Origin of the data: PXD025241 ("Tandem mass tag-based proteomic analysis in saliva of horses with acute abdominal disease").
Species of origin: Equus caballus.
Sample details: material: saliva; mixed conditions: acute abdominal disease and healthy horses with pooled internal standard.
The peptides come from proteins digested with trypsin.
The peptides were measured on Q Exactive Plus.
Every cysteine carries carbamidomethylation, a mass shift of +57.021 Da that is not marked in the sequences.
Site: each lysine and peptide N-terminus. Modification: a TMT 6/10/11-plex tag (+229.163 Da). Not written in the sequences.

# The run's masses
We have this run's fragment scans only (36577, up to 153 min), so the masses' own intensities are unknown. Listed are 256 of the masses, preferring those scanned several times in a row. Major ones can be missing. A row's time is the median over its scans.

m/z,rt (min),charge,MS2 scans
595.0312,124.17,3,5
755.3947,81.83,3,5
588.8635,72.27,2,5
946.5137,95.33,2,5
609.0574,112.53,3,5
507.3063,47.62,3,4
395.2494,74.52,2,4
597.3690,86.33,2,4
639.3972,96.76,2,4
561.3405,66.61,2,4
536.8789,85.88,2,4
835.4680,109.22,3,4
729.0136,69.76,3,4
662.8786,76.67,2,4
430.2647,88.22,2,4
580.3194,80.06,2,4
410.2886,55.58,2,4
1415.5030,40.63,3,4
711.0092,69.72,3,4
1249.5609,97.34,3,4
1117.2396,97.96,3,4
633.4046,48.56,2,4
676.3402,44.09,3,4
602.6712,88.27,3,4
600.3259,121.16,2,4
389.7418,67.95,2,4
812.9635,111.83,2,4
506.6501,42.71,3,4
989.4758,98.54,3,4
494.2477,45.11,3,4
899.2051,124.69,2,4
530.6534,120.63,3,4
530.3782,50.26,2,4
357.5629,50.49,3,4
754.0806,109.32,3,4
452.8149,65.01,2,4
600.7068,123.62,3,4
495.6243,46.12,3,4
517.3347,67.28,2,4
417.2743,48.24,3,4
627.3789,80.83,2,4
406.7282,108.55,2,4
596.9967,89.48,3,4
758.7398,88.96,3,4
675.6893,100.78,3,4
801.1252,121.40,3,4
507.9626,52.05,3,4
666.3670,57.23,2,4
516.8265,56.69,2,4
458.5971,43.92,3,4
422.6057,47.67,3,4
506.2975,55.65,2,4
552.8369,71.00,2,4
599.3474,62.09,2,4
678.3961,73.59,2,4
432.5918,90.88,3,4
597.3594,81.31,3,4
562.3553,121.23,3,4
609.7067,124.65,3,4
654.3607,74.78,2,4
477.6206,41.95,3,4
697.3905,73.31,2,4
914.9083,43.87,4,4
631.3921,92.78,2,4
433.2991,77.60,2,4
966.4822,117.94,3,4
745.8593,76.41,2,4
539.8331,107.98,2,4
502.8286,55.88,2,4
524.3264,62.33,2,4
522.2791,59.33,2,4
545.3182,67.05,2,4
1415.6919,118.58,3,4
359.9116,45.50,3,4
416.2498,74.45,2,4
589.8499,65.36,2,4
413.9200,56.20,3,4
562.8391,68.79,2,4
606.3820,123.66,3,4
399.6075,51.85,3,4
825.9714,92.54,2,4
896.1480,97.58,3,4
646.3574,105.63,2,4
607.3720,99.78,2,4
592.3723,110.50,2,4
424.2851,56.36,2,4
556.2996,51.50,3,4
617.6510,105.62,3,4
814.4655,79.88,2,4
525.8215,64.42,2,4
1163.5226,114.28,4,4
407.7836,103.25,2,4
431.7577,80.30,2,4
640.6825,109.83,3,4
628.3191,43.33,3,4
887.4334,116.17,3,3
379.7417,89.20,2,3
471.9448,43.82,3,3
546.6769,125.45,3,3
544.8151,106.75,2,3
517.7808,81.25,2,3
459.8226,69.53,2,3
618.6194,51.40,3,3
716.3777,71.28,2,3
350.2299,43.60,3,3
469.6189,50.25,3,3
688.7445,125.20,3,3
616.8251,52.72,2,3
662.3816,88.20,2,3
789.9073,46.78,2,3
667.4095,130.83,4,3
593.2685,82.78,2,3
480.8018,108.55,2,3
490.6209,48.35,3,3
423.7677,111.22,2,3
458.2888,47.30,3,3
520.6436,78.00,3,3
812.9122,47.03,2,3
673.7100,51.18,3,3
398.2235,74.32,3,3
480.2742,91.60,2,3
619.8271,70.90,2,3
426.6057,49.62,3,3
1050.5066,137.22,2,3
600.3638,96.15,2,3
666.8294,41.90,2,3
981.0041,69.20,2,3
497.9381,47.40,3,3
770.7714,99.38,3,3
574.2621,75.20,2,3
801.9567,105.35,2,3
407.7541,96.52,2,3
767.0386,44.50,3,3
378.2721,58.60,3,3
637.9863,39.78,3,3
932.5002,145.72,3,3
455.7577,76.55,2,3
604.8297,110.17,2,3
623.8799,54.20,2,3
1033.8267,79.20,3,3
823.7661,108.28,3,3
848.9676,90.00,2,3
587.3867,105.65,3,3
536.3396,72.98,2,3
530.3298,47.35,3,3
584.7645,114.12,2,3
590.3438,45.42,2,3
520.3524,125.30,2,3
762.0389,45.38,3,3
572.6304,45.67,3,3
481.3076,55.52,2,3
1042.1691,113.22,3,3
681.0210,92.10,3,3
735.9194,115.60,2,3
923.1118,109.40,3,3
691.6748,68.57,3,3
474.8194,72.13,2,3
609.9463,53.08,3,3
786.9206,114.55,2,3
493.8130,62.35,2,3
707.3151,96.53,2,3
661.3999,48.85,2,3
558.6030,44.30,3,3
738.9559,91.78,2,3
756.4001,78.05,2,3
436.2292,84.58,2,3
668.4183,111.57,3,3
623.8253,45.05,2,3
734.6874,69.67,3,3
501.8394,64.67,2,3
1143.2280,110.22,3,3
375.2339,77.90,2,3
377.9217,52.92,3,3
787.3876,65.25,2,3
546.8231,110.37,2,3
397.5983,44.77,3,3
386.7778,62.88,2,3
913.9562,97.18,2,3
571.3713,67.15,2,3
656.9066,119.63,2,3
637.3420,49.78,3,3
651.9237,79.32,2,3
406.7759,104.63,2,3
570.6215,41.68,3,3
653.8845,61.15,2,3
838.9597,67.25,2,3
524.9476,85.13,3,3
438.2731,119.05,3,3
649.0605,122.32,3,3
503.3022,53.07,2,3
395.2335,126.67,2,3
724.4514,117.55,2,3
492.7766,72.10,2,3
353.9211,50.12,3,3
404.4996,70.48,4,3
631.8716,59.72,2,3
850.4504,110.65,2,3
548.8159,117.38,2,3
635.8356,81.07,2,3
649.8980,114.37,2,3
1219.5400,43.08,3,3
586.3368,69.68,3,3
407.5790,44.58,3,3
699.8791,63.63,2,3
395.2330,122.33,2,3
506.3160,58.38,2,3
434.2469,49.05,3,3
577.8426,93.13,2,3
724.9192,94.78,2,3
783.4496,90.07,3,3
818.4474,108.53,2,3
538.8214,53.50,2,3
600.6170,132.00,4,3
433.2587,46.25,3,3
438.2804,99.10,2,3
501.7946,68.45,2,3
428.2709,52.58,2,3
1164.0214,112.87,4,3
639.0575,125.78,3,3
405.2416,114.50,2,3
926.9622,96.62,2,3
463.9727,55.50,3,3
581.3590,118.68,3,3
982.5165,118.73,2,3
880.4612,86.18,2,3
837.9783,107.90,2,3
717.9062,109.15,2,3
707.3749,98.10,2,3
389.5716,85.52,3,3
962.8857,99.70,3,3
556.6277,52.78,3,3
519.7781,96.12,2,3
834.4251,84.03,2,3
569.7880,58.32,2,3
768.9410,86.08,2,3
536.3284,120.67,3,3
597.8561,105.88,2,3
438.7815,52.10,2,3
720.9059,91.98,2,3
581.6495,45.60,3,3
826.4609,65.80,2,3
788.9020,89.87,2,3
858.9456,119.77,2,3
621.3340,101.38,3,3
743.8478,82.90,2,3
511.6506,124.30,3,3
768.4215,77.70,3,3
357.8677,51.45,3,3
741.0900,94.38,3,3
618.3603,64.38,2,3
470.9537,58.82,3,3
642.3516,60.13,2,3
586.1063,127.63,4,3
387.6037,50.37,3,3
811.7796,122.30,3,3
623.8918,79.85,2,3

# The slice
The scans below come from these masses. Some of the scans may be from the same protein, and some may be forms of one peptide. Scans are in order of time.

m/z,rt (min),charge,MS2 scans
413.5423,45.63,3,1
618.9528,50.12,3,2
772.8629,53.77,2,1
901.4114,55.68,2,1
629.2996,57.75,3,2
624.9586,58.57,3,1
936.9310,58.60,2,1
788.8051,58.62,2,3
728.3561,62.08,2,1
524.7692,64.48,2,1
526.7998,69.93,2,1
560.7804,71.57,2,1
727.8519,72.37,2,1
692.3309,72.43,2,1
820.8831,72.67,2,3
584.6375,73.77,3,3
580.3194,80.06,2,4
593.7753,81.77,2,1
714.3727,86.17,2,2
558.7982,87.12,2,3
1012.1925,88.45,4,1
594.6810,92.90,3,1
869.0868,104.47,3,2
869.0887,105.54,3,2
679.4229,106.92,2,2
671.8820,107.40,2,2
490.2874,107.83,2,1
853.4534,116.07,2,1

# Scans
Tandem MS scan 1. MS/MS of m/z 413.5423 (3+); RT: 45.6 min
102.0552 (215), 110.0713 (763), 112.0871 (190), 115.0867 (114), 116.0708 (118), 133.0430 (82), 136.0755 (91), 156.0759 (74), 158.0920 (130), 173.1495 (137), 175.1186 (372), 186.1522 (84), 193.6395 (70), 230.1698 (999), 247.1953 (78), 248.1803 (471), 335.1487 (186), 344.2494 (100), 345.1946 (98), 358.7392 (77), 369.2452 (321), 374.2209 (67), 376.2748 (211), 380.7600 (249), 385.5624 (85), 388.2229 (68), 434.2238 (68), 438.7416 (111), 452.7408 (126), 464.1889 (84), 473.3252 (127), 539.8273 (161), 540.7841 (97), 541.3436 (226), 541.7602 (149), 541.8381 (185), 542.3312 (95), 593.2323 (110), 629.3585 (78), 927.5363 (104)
What each peak is:
175.1186 → y1
335.1487 → y2
464.1889 → y3
593.2323 → y4
193.6395 → b1^2+
388.2229 → b4^2+
452.7408 → b5^2+
158.0920 → y1-NH3
629.3585 → b3-NH3
102.0552 → immonium E
112.0871 → immonium R-NH3
133.0430 → immonium C(cam)
136.0755 → immonium Y
230.1698 → cleaved tag
Best hit: RPYEECR
Estimated probability: 99%
Other candidates: nothing close
From: Fc gamma binding protein (FCGBP, A0A3Q2I7S8)

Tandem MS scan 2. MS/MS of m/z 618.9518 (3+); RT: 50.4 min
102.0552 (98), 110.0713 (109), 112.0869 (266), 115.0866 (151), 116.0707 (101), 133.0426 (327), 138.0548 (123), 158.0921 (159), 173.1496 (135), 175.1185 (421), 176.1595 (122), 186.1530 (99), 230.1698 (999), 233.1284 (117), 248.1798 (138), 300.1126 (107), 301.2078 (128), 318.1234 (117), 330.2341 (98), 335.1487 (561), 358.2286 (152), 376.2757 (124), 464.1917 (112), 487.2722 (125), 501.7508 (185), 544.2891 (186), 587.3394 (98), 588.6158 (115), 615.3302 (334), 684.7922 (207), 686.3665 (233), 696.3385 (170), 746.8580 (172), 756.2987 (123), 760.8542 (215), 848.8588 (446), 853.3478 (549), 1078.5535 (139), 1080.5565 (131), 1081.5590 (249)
Against scan 1, the neutral mass is about 616.23 Da heavier. Shared peaks include that scan's y1, y2 and y3. Moved by the same mass, divided by the ion's charge: scan 1's b1^2+ to 501.7508 (b7^2+ here), b4^2+ to 696.3385 (b10^2+ here), b5^2+ to 760.8542 (b11^2+ here).
What each peak is:
175.1185 → y1
335.1487 → y2
464.1917 → y3
756.2987 → y5
853.3478 → y6
684.7922 → y11^2+
358.2286 → b1
487.2722 → b2
544.2891 → b3
615.3302 → b4
686.3665 → b5
501.7508 → b7^2+
696.3385 → b10^2+
760.8542 → b11^2+
158.0921 → y1-NH3
318.1234 → y2-NH3
330.2341 → a1
102.0552 → immonium E
112.0869 → immonium R-NH3
133.0426 → immonium C(cam)
230.1698 → cleaved tag
Best hit: QEGAACRPYEECR
Estimated probability: 99%
Other candidates: nothing close
From: Fc gamma binding protein (FCGBP, A0A3Q2I7S8)

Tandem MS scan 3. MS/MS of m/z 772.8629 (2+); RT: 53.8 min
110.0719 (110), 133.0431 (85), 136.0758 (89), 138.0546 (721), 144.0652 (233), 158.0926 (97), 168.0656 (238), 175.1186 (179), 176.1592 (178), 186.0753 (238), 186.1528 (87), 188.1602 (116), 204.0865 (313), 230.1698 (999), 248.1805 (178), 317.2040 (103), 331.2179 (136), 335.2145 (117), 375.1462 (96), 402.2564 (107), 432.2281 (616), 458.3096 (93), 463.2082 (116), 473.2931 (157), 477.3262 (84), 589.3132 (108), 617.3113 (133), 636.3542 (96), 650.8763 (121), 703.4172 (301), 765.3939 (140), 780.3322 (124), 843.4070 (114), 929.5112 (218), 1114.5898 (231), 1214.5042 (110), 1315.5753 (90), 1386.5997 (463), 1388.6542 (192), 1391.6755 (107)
What each peak is:
175.1186 → y1
463.2082 → y4
780.3322 → y7
1214.5042 → y11
331.2179 → b1
402.2564 → b2
473.2931 → b3
636.3542 → b4
765.3939 → b5
158.0926 → y1-NH3
375.1462 → y3-NH3
133.0431 → immonium C(cam)
136.0758 → immonium Y
230.1698 → cleaved tag
Best hit: TAAYESTEACGR
Estimated probability: 99%
Other candidates: nothing close
From: Fc gamma binding protein (FCGBP, A0A3Q2I7S8)

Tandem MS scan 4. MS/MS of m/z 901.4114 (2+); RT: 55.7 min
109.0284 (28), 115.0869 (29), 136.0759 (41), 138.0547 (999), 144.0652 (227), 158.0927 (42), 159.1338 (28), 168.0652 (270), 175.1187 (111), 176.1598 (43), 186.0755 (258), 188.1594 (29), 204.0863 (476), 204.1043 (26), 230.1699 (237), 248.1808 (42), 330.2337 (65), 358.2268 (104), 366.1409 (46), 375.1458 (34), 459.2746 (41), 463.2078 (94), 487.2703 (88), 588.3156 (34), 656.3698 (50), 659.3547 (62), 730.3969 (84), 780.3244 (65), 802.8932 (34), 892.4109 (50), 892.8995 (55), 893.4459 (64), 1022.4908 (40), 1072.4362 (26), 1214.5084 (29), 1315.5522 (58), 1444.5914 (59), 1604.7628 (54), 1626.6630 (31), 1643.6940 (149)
Against scan 3, this peptide measures about 257.10 Da heavier. Shared peaks include that scan's y1, y4, y7 and y11. Shifted by that mass: that scan's b1 to 588.3156 (b3 here), b2 to 659.3547 (b4 here), b3 to 730.3969 (b5 here), b4 to 893.4459 (b6 here), b5 to 1022.4908 (b7 here).
What each peak is:
175.1187 → y1
463.2078 → y4
780.3244 → y7
1072.4362 → y9
1214.5084 → y11
1315.5522 → y12
1444.5914 → y13
358.2268 → b1
487.2703 → b2
588.3156 → b3
659.3547 → b4
730.3969 → b5
893.4459 → b6
1022.4908 → b7
158.0927 → y1-NH3
375.1458 → y3-NH3
330.2337 → a1
459.2746 → a2
892.4109 → parent-H2O^2+
892.8995 → parent-NH3^2+
136.0759 → immonium Y
230.1699 → cleaved tag
Best hit: QETAAYESTEACGR
Estimated probability: 99%
Other candidates: nothing close
From: Fc gamma binding protein (FCGBP, A0A3Q2I7S8)

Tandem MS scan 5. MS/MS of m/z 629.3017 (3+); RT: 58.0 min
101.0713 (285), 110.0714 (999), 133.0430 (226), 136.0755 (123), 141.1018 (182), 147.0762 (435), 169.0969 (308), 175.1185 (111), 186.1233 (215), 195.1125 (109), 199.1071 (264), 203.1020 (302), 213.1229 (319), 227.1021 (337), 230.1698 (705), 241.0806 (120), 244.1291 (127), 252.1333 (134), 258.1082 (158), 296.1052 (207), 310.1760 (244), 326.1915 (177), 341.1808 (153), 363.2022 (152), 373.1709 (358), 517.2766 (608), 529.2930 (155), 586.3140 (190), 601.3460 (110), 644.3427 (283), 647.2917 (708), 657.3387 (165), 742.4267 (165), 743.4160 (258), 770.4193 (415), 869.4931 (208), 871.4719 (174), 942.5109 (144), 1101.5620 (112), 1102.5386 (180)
What each peak is:
175.1185 → y1
647.2917 → y6
644.3427 → b4
743.4160 → b5
871.4719 → b6
942.5109 → b7
1102.5386 → b8
101.0713 → immonium Q
110.0714 → immonium H
133.0430 → immonium C(cam)
230.1698 → cleaved tag
Best hit: IEDGVQACHPTGCGR
Estimated probability: 99%
Other candidates: nothing close
From: Fc gamma binding protein (FCGBP, A0A3Q2I7S8)

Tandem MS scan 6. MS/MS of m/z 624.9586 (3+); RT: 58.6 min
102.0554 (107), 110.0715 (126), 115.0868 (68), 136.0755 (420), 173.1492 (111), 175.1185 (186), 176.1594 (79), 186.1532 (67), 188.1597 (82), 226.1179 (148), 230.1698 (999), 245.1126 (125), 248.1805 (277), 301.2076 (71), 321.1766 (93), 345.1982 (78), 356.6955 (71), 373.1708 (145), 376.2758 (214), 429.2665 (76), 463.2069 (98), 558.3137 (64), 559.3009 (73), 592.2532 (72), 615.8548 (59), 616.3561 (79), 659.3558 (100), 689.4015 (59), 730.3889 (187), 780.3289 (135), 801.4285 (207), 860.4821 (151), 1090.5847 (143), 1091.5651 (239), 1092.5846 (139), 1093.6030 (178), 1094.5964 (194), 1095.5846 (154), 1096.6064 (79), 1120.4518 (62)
Relative to scan 4, this peptide measures about 71.05 Da heavier. Shared peaks include scan 4's y1, y4 and y7. Moved by the same mass: scan 4's b1 to 429.2665 (b2 here), b2 to 558.3137 (b3 here), b3 to 659.3558 (b4 here), b4 to 730.3889 (b5 here), b5 to 801.4285 (b6 here).
What each peak is:
175.1185 → y1
463.2069 → y4
592.2532 → y5
780.3289 → y7
301.2076 → b1
429.2665 → b2
558.3137 → b3
659.3558 → b4
730.3889 → b5
801.4285 → b6
373.1708 → internal-ETAA
102.0554 → immonium E
136.0755 → immonium Y
230.1698 → cleaved tag
Best hit: AQETAAYESTEACGR
Estimated probability: 99%
Other candidates: nothing close
From: Fc gamma binding protein (FCGBP, A0A3Q2I7S8)

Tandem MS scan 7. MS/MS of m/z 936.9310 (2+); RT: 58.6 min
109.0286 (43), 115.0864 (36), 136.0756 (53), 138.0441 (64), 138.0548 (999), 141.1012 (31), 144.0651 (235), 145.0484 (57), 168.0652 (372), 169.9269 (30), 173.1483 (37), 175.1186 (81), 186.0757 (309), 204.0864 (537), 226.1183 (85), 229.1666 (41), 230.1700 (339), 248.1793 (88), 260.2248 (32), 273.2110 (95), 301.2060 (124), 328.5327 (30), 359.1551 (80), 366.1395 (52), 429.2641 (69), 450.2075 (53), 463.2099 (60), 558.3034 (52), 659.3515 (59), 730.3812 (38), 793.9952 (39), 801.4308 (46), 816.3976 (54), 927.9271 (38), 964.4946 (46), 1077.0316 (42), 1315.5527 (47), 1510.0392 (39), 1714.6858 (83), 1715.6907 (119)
The same neutral mass as scan 6, at another charge and at about the same time. Recurring here: scan 6's b1, b2, b3, b4, b5, b6, y1 and y4.
What each peak is:
175.1186 → y1
463.2099 → y4
1315.5527 → y12
301.2060 → b1
429.2641 → b2
558.3034 → b3
659.3515 → b4
730.3812 → b5
801.4308 → b6
964.4946 → b7
273.2110 → a1
927.9271 → parent-H2O^2+
136.0756 → immonium Y
230.1700 → cleaved tag
Best hit: AQETAAYESTEACGR
Estimated probability: 99%
Other candidates: nothing close
From: Fc gamma binding protein (FCGBP, A0A3Q2I7S8)

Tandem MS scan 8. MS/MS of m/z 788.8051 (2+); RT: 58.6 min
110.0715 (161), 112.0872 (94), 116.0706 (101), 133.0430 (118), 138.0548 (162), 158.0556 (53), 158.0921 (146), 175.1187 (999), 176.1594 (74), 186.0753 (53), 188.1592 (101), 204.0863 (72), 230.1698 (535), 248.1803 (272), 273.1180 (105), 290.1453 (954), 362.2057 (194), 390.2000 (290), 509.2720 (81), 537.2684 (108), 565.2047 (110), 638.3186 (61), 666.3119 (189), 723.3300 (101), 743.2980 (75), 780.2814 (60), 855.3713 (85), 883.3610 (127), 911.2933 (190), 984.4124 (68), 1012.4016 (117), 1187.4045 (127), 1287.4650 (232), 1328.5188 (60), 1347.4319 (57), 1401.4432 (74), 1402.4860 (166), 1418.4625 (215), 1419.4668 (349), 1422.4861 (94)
What each peak is:
175.1187 → y1
290.1453 → y2
565.2047 → y4
911.2933 → y7
1187.4045 → y9
390.2000 → b1
537.2684 → b2
666.3119 → b3
723.3300 → b4
883.3610 → b5
1012.4016 → b6
1287.4650 → b8
1402.4860 → b9
158.0921 → y1-NH3
273.1180 → y2-NH3
362.2057 → a1
509.2720 → a2
638.3186 → a3
855.3713 → a5
984.4124 → a6
780.2814 → parent-NH3^2+
112.0872 → immonium R-NH3
133.0430 → immonium C(cam)
230.1698 → cleaved tag
Best hit: CFEGCECDDR
Estimated probability: 99%
Other candidates: nothing close
From: Fc gamma binding protein (FCGBP, A0A3Q2I7S8)

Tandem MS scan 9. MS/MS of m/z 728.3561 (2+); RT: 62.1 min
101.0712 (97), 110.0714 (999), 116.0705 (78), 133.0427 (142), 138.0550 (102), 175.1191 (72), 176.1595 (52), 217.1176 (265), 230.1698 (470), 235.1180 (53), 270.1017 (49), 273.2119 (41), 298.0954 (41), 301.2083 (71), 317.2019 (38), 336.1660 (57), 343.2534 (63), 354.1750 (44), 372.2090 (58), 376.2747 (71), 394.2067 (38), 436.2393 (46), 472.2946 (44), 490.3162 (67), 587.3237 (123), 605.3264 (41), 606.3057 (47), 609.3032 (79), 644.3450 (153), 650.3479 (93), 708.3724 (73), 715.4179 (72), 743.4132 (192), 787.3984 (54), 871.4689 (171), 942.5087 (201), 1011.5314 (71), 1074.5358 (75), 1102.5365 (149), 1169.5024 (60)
Against scan 5, the neutral mass is about 430.19 Da lighter. Recurring here: that scan's b4, b5, b6, b7 and b8.
What each peak is:
217.1176 → y2
354.1750 → y3
343.2534 → b1
472.2946 → b2
587.3237 → b3
644.3450 → b4
743.4132 → b5
871.4689 → b6
942.5087 → b7
1102.5365 → b8
336.1660 → y3-H2O
715.4179 → a5
1074.5358 → a8
235.1180 → internal-HP
270.1017 → internal-CH-CO
298.0954 → internal-CH
101.0712 → immonium Q
110.0714 → immonium H
133.0427 → immonium C(cam)
230.1698 → cleaved tag
Best hit: IEDGVQACHPT
Estimated probability: 99%
Other candidates: nothing close
From: Fc gamma binding protein (FCGBP, A0A3Q2I7S8)

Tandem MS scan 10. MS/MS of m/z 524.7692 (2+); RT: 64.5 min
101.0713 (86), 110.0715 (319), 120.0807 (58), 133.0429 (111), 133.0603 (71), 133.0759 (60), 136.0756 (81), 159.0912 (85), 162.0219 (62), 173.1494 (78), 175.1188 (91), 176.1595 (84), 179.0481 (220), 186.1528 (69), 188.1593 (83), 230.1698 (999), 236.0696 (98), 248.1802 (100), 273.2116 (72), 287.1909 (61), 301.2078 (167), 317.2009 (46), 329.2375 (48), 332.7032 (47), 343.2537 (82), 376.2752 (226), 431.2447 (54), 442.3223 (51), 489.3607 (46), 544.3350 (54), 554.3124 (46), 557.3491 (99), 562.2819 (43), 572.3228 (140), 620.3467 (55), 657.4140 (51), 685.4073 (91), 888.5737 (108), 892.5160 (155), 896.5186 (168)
What each peak is:
179.0481 → y1
236.0696 → y2
301.2078 → b1
572.3228 → b4
685.4073 → b5
554.3124 → b4-H2O
273.2116 → a1
657.4140 → a5
101.0713 → immonium Q
133.0429 → immonium C(cam)
230.1698 → cleaved tag
Best hit: APSSLQGC
Estimated probability: 99%
Other candidates: nothing close
From: Fc gamma binding protein (FCGBP, A0A3Q2I7S8)

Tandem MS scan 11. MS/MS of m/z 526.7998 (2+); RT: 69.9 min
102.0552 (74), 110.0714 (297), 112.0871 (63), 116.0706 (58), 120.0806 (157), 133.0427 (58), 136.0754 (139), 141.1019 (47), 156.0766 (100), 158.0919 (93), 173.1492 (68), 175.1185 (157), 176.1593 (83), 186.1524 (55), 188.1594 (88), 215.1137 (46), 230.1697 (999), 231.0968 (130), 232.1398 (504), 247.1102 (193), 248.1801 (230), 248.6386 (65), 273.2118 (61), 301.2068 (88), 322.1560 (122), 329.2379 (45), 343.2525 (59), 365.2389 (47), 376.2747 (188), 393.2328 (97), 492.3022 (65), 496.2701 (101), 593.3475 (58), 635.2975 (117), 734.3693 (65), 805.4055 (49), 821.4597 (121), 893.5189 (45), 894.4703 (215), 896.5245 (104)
What each peak is:
175.1185 → y1
232.1398 → y2
393.2328 → b1
492.3022 → b2
593.3475 → b3
821.4597 → b5
158.0919 → y1-NH3
215.1137 → y2-NH3
365.2389 → a1
112.0871 → immonium R-NH3
136.0754 → immonium Y
230.1697 → cleaved tag
Best hit: YVTLDGR
Estimated probability: 98%
Other candidates: nothing close
From: Fc gamma binding protein (FCGBP, A0A3Q2I7S8)

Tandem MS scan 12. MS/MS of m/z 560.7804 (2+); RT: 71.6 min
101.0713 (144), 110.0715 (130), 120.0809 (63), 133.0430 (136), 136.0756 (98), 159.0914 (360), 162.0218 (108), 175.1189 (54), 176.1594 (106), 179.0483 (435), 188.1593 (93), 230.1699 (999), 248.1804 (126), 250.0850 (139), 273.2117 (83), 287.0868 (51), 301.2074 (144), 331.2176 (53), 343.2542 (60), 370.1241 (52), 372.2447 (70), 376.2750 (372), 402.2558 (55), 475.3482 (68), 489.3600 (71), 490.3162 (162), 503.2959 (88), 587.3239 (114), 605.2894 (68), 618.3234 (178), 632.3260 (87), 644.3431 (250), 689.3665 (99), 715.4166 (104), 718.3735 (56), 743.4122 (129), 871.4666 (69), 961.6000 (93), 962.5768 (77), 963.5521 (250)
Compared with scan 9, this peptide measures about 335.15 Da lighter. Recurring here: scan 9's b1, b3, b4, b5 and b6.
What each peak is:
179.0483 → y1
250.0850 → y2
343.2542 → b1
587.3239 → b3
644.3431 → b4
743.4122 → b5
871.4666 → b6
715.4166 → a5
101.0713 → immonium Q
133.0430 → immonium C(cam)
230.1699 → cleaved tag
Best hit: IEDGVQAC
Estimated probability: 99%
Other candidates: nothing close
From: Fc gamma binding protein (FCGBP, A0A3Q2I7S8)

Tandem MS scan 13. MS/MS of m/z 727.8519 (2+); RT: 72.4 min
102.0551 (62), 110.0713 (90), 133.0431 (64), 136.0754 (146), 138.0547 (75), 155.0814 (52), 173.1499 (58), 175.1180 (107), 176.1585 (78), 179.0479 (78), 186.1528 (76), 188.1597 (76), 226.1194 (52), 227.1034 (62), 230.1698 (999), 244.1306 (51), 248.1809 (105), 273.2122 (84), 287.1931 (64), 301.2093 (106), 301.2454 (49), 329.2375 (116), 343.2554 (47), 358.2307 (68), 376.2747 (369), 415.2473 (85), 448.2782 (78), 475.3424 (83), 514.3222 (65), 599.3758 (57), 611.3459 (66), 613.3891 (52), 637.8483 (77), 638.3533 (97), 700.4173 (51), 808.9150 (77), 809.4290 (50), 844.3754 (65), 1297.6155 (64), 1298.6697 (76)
What each peak is:
175.1180 → y1
844.3754 → y7
301.2093 → b1
448.2782 → b2
611.3459 → b3
273.2122 → a1
102.0551 → immonium E
133.0431 → immonium C(cam)
136.0754 → immonium Y
230.1698 → cleaved tag
Best hit: AFYPGPECER
Estimated probability: 45%
Other candidates: nothing close
From: Fc gamma binding protein (FCGBP, A0A3Q2I7S8), if the peptide is right

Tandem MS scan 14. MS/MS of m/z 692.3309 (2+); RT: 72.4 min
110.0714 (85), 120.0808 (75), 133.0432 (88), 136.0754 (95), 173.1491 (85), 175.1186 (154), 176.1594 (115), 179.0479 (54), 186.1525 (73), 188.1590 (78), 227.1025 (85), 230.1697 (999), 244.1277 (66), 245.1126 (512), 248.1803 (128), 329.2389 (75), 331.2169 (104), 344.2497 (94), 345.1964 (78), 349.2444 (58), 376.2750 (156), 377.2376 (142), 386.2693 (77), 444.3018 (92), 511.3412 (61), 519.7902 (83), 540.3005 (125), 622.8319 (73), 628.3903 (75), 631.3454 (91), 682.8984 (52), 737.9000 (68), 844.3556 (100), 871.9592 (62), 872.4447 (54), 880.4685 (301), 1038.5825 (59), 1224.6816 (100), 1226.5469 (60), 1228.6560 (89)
What each peak is:
175.1186 → y1
844.3556 → y7
377.2376 → b1
540.3005 → b2
349.2444 → a1
120.0808 → immonium F
133.0432 → immonium C(cam)
136.0754 → immonium Y
230.1697 → cleaved tag
Best hit: FYPGPECER
Estimated probability: 50%
Other candidates: nothing close
From: Fc gamma binding protein (FCGBP, A0A3Q2I7S8), if the peptide is right

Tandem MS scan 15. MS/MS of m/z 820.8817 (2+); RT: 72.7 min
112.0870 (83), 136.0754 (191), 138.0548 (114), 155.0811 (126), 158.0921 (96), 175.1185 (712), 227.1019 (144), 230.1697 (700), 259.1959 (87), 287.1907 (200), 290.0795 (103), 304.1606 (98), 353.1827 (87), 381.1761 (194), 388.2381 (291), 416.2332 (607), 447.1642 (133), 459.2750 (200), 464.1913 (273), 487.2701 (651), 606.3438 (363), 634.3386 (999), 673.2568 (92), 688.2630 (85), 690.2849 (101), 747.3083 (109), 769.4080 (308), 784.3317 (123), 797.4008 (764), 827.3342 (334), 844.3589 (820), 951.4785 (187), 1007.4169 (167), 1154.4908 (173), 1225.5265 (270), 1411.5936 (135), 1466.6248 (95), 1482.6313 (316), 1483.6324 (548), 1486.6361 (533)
What each peak is:
175.1185 → y1
304.1606 → y2
464.1913 → y3
690.2849 → y5
747.3083 → y6
844.3589 → y7
1007.4169 → y8
1154.4908 → y9
1225.5265 → y10
287.1907 → b1
416.2332 → b2
487.2701 → b3
634.3386 → b4
797.4008 → b5
951.4785 → b7
158.0921 → y1-NH3
447.1642 → y3-NH3
673.2568 → y5-NH3
827.3342 → y7-NH3
259.1959 → a1
388.2381 → a2
459.2750 → a3
606.3438 → a4
769.4080 → a5
155.0811 → internal-PG
227.1019 → internal-PE
290.0795 → internal-EC
381.1761 → internal-PGPE
112.0870 → immonium R-NH3
136.0754 → immonium Y
230.1697 → cleaved tag
Best hit: GEAFYPGPECER
Estimated probability: 99%
Other candidates: nothing close
From: Fc gamma binding protein (FCGBP, A0A3Q2I7S8)

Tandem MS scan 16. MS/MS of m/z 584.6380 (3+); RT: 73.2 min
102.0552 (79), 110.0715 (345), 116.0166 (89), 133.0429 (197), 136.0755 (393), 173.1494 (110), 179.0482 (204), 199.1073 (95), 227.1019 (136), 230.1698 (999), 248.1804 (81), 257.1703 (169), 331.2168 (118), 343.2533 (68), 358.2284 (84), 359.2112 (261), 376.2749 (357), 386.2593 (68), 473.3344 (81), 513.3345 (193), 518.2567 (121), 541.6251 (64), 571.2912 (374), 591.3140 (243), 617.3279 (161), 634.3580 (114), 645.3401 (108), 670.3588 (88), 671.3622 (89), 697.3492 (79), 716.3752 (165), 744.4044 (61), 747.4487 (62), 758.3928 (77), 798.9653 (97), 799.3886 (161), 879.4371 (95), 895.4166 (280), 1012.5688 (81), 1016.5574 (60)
What each peak is:
376.2749 → y1
513.3345 → y2
257.1703 → y2^2+
744.4044 → y4
358.2284 → b1
518.2567 → b2
617.3279 → b3
895.4166 → b5
110.0715 → immonium H
133.0429 → immonium C(cam)
136.0755 → immonium Y
230.1698 → cleaved tag
Best hit: QCVYDLCAHK
Estimated probability: 99%
Other candidates: nothing close
From: Fc gamma binding protein (FCGBP, A0A3Q2I7S8)

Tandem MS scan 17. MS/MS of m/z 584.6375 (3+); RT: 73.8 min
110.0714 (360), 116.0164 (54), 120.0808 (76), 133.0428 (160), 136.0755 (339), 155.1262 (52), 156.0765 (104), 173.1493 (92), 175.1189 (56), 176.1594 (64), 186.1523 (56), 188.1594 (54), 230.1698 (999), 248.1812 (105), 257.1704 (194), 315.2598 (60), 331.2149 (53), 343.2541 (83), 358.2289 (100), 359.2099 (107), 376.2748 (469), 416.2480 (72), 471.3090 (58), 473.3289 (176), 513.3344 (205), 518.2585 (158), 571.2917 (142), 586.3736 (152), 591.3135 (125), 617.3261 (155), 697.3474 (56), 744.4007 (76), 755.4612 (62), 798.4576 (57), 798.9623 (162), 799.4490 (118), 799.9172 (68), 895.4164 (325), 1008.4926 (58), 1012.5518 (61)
Same precursor as scan 16. Shared peaks include scan 16's b1, b2, b3, b5, y1, y2, y2^2+ and y4.
What each peak is:
376.2748 → y1
513.3344 → y2
257.1704 → y2^2+
744.4007 → y4
358.2289 → b1
518.2585 → b2
617.3261 → b3
895.4164 → b5
1008.4926 → b6
110.0714 → immonium H
133.0428 → immonium C(cam)
136.0755 → immonium Y
230.1698 → cleaved tag
Best hit: QCVYDLCAHK
Estimated probability: 99%
Other candidates: nothing close
From: Fc gamma binding protein (FCGBP, A0A3Q2I7S8)

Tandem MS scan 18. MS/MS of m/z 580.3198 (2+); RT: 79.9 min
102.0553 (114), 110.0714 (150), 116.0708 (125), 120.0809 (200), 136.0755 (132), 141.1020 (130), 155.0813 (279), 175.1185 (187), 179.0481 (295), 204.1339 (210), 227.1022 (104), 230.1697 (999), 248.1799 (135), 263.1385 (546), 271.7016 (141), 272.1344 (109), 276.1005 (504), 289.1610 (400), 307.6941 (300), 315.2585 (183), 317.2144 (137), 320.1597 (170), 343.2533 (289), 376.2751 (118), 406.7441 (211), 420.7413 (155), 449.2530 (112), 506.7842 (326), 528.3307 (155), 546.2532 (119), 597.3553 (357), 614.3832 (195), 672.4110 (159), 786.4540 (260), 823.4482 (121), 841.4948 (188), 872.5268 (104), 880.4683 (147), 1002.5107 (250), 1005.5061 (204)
What each peak is:
263.1385 → y2
320.1597 → y3
546.2532 → y5
343.2533 → b1
614.3832 → b3
420.7413 → b5^2+
449.2530 → b6^2+
597.3553 → b3-NH3
823.4482 → b5-NH3
880.4683 → b6-NH3
315.2585 → a1
102.0553 → immonium E
120.0809 → immonium F
230.1697 → cleaved tag
Best hit: LRDPEGPF
Estimated probability: 95%
Other candidates: nothing close
From: Fc gamma binding protein (FCGBP, A0A3Q2I7S8)

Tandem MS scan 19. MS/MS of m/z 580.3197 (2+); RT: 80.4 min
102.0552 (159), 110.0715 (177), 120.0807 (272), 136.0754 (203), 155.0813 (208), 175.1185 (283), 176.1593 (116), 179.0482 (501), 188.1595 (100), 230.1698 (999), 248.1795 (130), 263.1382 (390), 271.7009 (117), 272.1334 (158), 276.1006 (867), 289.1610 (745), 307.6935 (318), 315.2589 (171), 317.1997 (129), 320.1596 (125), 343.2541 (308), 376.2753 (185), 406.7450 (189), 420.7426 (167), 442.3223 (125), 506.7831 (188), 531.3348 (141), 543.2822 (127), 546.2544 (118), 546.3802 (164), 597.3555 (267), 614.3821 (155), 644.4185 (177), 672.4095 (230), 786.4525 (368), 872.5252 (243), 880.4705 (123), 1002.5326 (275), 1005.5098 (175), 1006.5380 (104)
The same precursor as scan 18. Recurring here: scan 18's b1, b3, b5^2+, y2, y3 and y5.
What each peak is:
263.1382 → y2
320.1596 → y3
546.2544 → y5
343.2541 → b1
614.3821 → b3
420.7426 → b5^2+
597.3555 → b3-NH3
880.4705 → b6-NH3
315.2589 → a1
102.0552 → immonium E
120.0807 → immonium F
230.1698 → cleaved tag
Best hit: LRDPEGPF
Estimated probability: 95%
Other candidates: nothing close
From: Fc gamma binding protein (FCGBP, A0A3Q2I7S8)

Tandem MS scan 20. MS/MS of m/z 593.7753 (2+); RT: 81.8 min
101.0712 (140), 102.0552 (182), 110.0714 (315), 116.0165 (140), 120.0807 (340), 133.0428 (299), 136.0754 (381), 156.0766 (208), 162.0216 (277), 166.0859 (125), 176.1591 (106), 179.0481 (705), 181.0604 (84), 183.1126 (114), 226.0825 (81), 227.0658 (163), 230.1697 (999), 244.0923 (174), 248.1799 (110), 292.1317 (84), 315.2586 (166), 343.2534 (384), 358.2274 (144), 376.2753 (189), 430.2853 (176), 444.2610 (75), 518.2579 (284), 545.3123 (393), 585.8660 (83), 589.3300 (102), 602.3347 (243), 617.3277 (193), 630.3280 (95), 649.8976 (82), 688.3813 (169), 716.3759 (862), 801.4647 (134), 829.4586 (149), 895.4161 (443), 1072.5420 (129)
Compared with scan 17, the neutral mass is about 565.35 Da lighter. Shared peaks include that scan's b1, b2, b3 and b5. Shifted by that mass: scan 17's y4 to 179.0481 (y1 here).
What each peak is:
179.0481 → y1
292.1317 → y2
358.2274 → b1
518.2579 → b2
617.3277 → b3
895.4161 → b5
589.3300 → a3
101.0712 → immonium Q
133.0428 → immonium C(cam)
136.0754 → immonium Y
230.1697 → cleaved tag
Best hit: QCVYDLC
Estimated probability: 95%
Other candidates: nothing close
From: Fc gamma binding protein (FCGBP, A0A3Q2I7S8)

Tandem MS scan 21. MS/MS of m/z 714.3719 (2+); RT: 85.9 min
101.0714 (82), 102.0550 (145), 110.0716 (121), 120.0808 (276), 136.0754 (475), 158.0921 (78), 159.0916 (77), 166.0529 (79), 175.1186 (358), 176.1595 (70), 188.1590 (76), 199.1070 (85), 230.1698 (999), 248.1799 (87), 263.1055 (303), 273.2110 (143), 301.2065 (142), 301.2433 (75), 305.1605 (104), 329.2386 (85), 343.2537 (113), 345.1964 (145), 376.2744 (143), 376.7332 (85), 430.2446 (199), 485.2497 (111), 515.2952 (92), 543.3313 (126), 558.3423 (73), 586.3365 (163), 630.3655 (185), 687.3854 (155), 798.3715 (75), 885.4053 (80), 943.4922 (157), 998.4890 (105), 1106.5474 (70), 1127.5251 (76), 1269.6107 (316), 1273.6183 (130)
What each peak is:
175.1186 → y1
485.2497 → y3
798.3715 → y6
885.4053 → y7
998.4890 → y8
1127.5251 → y9
301.2065 → b1
430.2446 → b2
543.3313 → b3
630.3655 → b4
943.4922 → b7
1106.5474 → b8
158.0921 → y1-NH3
305.1605 → y2-NH3
273.2110 → a1
102.0550 → immonium E
120.0808 → immonium F
136.0754 → immonium Y
230.1698 → cleaved tag
Best hit: AELSPSEYFR
Estimated probability: 99%
Other candidates: nothing close
From: Fc gamma binding protein (FCGBP, A0A3Q2I7S8)

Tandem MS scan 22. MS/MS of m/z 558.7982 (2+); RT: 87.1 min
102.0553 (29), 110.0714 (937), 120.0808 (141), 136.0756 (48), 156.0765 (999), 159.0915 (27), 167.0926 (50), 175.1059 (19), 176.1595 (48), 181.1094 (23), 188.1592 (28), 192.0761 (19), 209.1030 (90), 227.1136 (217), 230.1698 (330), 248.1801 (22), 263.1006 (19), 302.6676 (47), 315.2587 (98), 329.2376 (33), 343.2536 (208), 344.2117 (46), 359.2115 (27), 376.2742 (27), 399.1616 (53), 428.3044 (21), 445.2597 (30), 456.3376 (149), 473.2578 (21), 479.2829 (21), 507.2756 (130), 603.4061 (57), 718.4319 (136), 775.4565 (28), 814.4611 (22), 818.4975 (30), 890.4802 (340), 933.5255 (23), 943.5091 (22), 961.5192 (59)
What each peak is:
156.0765 → y1
227.1136 → y2
399.1616 → y4
343.2536 → b1
456.3376 → b2
603.4061 → b3
718.4319 → b4
775.4565 → b5
890.4802 → b6
961.5192 → b7
209.1030 → y2-H2O
943.5091 → b7-H2O
315.2587 → a1
933.5255 → a7
263.1006 → internal-FD
110.0714 → immonium H
120.0808 → immonium F
230.1698 → cleaved tag
Best hit: LLFDGDAH
Estimated probability: 99%
Other candidates: nothing close
From: Fc gamma binding protein (FCGBP, A0A3Q2I7S8)

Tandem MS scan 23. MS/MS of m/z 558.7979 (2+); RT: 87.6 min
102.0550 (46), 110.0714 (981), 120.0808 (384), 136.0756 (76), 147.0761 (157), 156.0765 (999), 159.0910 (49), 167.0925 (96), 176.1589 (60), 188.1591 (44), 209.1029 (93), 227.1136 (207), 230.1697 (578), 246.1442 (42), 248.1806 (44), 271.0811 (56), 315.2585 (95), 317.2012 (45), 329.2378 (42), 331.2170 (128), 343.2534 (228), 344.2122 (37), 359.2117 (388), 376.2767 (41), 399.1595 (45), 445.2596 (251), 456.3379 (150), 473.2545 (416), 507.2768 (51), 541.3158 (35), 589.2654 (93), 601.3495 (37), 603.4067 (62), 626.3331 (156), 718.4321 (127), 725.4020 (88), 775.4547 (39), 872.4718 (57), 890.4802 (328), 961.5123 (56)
Same precursor as scan 22. Shared peaks include scan 22's b3, b4, b5, b6, b7, y1, y2 and y4.
What each peak is:
156.0765 → y1
227.1136 → y2
399.1595 → y4
343.2534 → b1
456.3379 → b2
603.4067 → b3
718.4321 → b4
775.4547 → b5
890.4802 → b6
961.5123 → b7
209.1029 → y2-H2O
872.4718 → b6-H2O
315.2585 → a1
110.0714 → immonium H
120.0808 → immonium F
230.1697 → cleaved tag
Best hit: LLFDGDAH
Estimated probability: 99%
Other candidates: nothing close
From: Fc gamma binding protein (FCGBP, A0A3Q2I7S8)

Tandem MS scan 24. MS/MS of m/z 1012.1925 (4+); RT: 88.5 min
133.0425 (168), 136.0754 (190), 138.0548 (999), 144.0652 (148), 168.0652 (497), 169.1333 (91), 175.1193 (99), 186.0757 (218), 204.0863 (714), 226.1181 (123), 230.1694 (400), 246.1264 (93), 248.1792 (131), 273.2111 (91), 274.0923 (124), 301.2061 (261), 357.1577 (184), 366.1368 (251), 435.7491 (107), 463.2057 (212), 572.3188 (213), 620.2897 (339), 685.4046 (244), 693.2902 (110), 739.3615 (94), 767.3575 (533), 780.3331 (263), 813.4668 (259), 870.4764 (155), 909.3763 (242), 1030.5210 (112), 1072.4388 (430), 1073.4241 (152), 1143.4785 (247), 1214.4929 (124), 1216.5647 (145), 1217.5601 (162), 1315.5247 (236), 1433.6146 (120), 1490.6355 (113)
What each peak is:
175.1193 → y1
463.2057 → y4
693.2902 → y6
780.3331 → y7
909.3763 → y8
1072.4388 → y9
1143.4785 → y10
1214.4929 → y11
301.2061 → b1
572.3188 → b4
685.4046 → b5
813.4668 → b6
870.4764 → b7
1030.5210 → b8
1216.5647 → b10
1433.6146 → b12
1490.6355 → b13
273.2111 → a1
357.1577 → internal-CPV
133.0425 → immonium C(cam)
136.0754 → immonium Y
230.1694 → cleaved tag
1217.5601 → b10 iso1
Best hit: APSSLQGCGEGCGPQGCPVCLAQETAAYESTEACGR with an M+1 precursor
Estimated probability: 90%
Other candidates: nothing close
From: Fc gamma binding protein (FCGBP, A0A3Q2I7S8)

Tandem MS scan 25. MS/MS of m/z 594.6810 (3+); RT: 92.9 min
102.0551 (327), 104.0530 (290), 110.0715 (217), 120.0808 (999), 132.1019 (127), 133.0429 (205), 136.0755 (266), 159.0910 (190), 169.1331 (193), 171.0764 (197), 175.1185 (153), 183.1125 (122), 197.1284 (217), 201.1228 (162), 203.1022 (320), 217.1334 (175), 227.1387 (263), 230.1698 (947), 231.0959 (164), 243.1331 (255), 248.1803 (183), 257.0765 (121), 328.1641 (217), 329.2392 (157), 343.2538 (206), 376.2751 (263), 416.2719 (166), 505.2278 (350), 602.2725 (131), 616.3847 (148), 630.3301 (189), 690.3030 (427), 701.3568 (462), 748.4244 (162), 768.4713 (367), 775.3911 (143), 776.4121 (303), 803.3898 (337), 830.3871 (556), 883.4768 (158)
What each peak is:
175.1185 → y1
768.4713 → y8
329.2392 → b1
630.3301 → b4
701.3568 → b5
883.4768 → b7-H2O
416.2719 → a2
102.0551 → immonium E
230.1698 → cleaved tag
Best hit: VDGEAVTLPVAVGAVR
Estimated probability: 70%
Other candidates: nothing close
From: Fc gamma binding protein (FCGBP, A0A3Q2I7S8), if the peptide is right

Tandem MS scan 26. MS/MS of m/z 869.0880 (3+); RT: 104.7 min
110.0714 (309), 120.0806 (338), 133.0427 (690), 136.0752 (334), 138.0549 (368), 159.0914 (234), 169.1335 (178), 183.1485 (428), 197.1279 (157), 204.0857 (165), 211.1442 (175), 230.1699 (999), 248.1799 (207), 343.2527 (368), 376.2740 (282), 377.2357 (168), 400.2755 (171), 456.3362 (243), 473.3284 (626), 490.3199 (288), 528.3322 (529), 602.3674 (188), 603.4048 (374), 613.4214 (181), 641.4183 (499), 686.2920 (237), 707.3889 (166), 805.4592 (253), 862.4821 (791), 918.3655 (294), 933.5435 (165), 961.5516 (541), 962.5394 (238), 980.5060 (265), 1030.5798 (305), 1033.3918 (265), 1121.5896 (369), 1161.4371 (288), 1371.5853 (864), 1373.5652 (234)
What each peak is:
918.3655 → y8
1033.3918 → y9
1161.4371 → y10
1371.5853 → y12
686.2920 → y12^2+
377.2357 → b1
490.3199 → b2
603.4048 → b3
805.4592 → b5
862.4821 → b6
961.5516 → b7
1121.5896 → b8
110.0714 → immonium H
120.0806 → immonium F
133.0427 → immonium C(cam)
230.1699 → cleaved tag
Best hit: FLLSDGVCIPIQDCGCTHAGR
Estimated probability: 99%
Other candidates: nothing close
From: Fc gamma binding protein (FCGBP, A0A3Q2I7S8)

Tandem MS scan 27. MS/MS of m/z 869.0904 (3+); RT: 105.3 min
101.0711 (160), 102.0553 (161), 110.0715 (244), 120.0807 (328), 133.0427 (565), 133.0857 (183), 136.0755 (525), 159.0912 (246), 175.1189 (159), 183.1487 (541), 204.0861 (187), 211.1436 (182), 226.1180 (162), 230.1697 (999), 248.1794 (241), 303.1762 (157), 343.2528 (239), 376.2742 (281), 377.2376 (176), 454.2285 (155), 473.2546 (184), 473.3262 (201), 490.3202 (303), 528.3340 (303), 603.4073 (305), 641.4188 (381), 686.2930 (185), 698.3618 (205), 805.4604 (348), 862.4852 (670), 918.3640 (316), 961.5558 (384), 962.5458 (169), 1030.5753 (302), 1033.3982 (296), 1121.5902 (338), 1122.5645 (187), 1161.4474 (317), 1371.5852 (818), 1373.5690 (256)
The same precursor as scan 26. Recurring here: that scan's b6, b7, b8, y8, y9, y10, y12 and y12^2+.
What each peak is:
175.1189 → y1
303.1762 → y3
918.3640 → y8
1033.3982 → y9
1161.4474 → y10
1371.5852 → y12
686.2930 → y12^2+
377.2376 → b1
490.3202 → b2
603.4073 → b3
805.4604 → b5
862.4852 → b6
961.5558 → b7
1121.5902 → b8
183.1487 → internal-IP-CO
211.1436 → internal-IP
454.2285 → internal-PIQD
101.0711 → immonium Q
110.0715 → immonium H
120.0807 → immonium F
133.0427 → immonium C(cam)
230.1697 → cleaved tag
Best hit: FLLSDGVCIPIQDCGCTHAGR
Estimated probability: 99%
Other candidates: nothing close
From: Fc gamma binding protein (FCGBP, A0A3Q2I7S8)

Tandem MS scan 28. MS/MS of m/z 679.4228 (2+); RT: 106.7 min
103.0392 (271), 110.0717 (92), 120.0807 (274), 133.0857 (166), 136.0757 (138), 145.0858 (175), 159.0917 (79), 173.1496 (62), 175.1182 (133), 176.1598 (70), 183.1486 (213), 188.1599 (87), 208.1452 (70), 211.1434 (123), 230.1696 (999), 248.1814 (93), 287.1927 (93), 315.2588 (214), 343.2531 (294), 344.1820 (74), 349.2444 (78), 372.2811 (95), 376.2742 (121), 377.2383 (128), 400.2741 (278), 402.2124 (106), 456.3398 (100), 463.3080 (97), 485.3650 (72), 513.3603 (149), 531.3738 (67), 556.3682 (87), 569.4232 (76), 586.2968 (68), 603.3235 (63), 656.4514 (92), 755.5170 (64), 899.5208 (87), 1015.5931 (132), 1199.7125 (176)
What each peak is:
175.1182 → y1
603.3235 → y5
1015.5931 → y9
343.2531 → b1
456.3398 → b2
569.4232 → b3
656.4514 → b4
755.5170 → b5
402.2124 → y3-NH3
586.2968 → y5-NH3
315.2588 → a1
120.0807 → immonium F
230.1696 → cleaved tag
Best hit: ILISVPSPFR
Estimated probability: 99%
Other candidates: nothing close
From: Fc gamma binding protein (FCGBP, A0A3Q2I7S8)

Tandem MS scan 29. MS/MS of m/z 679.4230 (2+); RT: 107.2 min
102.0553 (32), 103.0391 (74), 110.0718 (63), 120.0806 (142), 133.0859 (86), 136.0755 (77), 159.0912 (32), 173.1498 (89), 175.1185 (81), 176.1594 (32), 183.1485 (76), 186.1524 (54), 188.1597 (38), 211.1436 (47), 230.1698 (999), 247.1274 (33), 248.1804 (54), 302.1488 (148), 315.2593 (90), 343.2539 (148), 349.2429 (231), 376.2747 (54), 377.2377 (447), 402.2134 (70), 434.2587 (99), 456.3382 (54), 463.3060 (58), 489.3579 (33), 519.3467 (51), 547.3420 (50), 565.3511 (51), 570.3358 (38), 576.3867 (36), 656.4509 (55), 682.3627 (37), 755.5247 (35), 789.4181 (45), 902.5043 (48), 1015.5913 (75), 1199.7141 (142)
Same precursor as scan 28. Recurring here: scan 28's b1, b2, b4, b5, y1 and y9.
What each peak is:
175.1185 → y1
789.4181 → y7
902.5043 → y8
1015.5913 → y9
343.2539 → b1
456.3382 → b2
656.4509 → b4
755.5247 → b5
402.2134 → y3-NH3
315.2593 → a1
120.0806 → immonium F
230.1698 → cleaved tag
Best hit: ILISVPSPFR
Estimated probability: 99%
Other candidates: nothing close
From: Fc gamma binding protein (FCGBP, A0A3Q2I7S8)

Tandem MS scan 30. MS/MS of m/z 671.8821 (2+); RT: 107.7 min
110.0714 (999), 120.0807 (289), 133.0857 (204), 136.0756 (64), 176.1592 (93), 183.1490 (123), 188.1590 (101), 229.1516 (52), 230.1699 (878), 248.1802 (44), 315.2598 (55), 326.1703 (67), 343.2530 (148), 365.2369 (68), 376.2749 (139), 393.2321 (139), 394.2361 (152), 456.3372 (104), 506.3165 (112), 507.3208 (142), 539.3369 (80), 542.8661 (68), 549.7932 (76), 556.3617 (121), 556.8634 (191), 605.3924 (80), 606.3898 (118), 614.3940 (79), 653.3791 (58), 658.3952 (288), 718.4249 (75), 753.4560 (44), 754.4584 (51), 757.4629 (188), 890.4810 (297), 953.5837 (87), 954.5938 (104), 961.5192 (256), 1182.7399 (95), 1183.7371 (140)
Compared with scan 22, this peptide measures about 226.17 Da heavier. Shared peaks include that scan's b1, b2, b4, b6 and b7.
What each peak is:
343.2530 → b1
456.3372 → b2
718.4249 → b4
890.4810 → b6
961.5192 → b7
549.7932 → b8^2+
315.2598 → a1
110.0714 → immonium H
120.0807 → immonium F
230.1699 → cleaved tag
Best hit: LLFDGDAHIL
Estimated probability: 99%
Other candidates: nothing close
From: Fc gamma binding protein (FCGBP, A0A3Q2I7S8)

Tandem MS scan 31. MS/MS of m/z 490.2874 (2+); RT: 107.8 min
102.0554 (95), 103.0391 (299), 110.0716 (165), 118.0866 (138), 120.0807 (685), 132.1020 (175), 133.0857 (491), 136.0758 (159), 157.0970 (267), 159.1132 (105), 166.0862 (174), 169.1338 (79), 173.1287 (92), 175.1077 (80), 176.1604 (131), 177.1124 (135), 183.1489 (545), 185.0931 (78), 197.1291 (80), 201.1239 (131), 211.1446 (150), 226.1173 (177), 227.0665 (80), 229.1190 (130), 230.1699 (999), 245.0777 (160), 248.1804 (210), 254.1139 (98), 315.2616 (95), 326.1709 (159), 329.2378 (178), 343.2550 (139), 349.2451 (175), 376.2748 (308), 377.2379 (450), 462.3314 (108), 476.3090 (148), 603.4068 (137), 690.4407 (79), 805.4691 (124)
Against scan 26, this peptide measures about 1625.68 Da lighter. Recurring here: that scan's b1, b3 and b5.
What each peak is:
118.0866 → y1
175.1077 → y2
377.2379 → b1
603.4068 → b3
690.4407 → b4
805.4691 → b5
157.0970 → y2-H2O
349.2451 → a1
462.3314 → a2
120.0807 → immonium F
230.1699 → cleaved tag
Best hit: FLLSDGV
Estimated probability: 98%
Other candidates: nothing close
From: Fc gamma binding protein (FCGBP, A0A3Q2I7S8)

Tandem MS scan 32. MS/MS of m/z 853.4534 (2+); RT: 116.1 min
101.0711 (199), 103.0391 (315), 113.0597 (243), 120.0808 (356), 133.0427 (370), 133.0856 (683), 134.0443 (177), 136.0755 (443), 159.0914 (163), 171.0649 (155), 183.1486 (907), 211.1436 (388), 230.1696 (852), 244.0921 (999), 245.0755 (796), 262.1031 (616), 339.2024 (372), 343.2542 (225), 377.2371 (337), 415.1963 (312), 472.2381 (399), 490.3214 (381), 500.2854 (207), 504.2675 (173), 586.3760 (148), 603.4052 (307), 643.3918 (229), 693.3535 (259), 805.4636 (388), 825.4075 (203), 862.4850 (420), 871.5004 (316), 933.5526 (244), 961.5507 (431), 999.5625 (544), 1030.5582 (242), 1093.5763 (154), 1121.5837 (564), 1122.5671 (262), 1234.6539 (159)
Against scan 31, the neutral mass is about 726.33 Da heavier. The peaks in common include that scan's b1, b3 and b5.
What each peak is:
134.0443 → y1
262.1031 → y2
472.2381 → y4
377.2371 → b1
490.3214 → b2
603.4052 → b3
805.4636 → b5
862.4850 → b6
961.5507 → b7
1121.5837 → b8
244.0921 → y2-H2O
245.0755 → y2-NH3
933.5526 → a7
183.1486 → internal-IP-CO
211.1436 → internal-IP
339.2024 → internal-PIQ
101.0711 → immonium Q
120.0808 → immonium F
133.0427 → immonium C(cam)
230.1696 → cleaved tag
Best hit: FLLSDGVCIPIQD
Estimated probability: 99%
Other candidates: nothing close
From: Fc gamma binding protein (FCGBP, A0A3Q2I7S8)

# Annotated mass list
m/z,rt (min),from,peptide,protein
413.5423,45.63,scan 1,RPYEECR,FCGBP
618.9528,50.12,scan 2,QEGAACRPYEECR,FCGBP
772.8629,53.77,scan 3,TAAYESTEACGR,FCGBP
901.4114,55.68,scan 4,QETAAYESTEACGR,FCGBP
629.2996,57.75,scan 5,IEDGVQACHPTGCGR,FCGBP
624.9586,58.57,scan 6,AQETAAYESTEACGR,FCGBP
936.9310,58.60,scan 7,AQETAAYESTEACGR,FCGBP
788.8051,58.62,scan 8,CFEGCECDDR,FCGBP
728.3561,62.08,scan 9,IEDGVQACHPT,FCGBP
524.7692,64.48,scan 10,APSSLQGC,FCGBP
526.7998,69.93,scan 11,YVTLDGR,FCGBP
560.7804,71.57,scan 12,IEDGVQAC,FCGBP
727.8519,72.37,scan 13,AFYPGPECER (only a guess),"FCGBP, if the peptide is right"
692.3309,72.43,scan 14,FYPGPECER (uncertain),"FCGBP, if the peptide is right"
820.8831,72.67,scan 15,GEAFYPGPECER,FCGBP
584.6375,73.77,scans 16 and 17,QCVYDLCAHK,FCGBP
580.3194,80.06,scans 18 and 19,LRDPEGPF,FCGBP
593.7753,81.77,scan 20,QCVYDLC,FCGBP
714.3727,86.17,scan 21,AELSPSEYFR,FCGBP
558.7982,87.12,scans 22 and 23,LLFDGDAH,FCGBP
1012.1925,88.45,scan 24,APSSLQGCGEGCGPQGCPVCLAQETAAYESTEACGR with an M+1 precursor,FCGBP
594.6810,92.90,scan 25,VDGEAVTLPVAVGAVR (uncertain),"FCGBP, if the peptide is right"
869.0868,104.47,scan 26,FLLSDGVCIPIQDCGCTHAGR,FCGBP
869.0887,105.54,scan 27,FLLSDGVCIPIQDCGCTHAGR,FCGBP
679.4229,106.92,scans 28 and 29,ILISVPSPFR,FCGBP
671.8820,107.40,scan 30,LLFDGDAHIL,FCGBP
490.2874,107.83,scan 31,FLLSDGV,FCGBP
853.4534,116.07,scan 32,FLLSDGVCIPIQD,FCGBP

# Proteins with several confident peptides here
- Scans 1, 2, 3, 4, 5, 6, 7, 8, 9, 10, 11, 12, 15, 16, 17, 18, 19, 20, 21, 22, 23, 24, 26, 27, 28, 29, 30, 31 and 32: 23 peptides of Fc gamma binding protein (FCGBP, A0A3Q2I7S8). These scans cover residues 2101-2112, 2125-2152, 2161-2167, 2259-2276, 2314-2357, 2362-2381 and 2448-2478 of its 2702 residues. Scans 13, 14 and 25 may belong here too.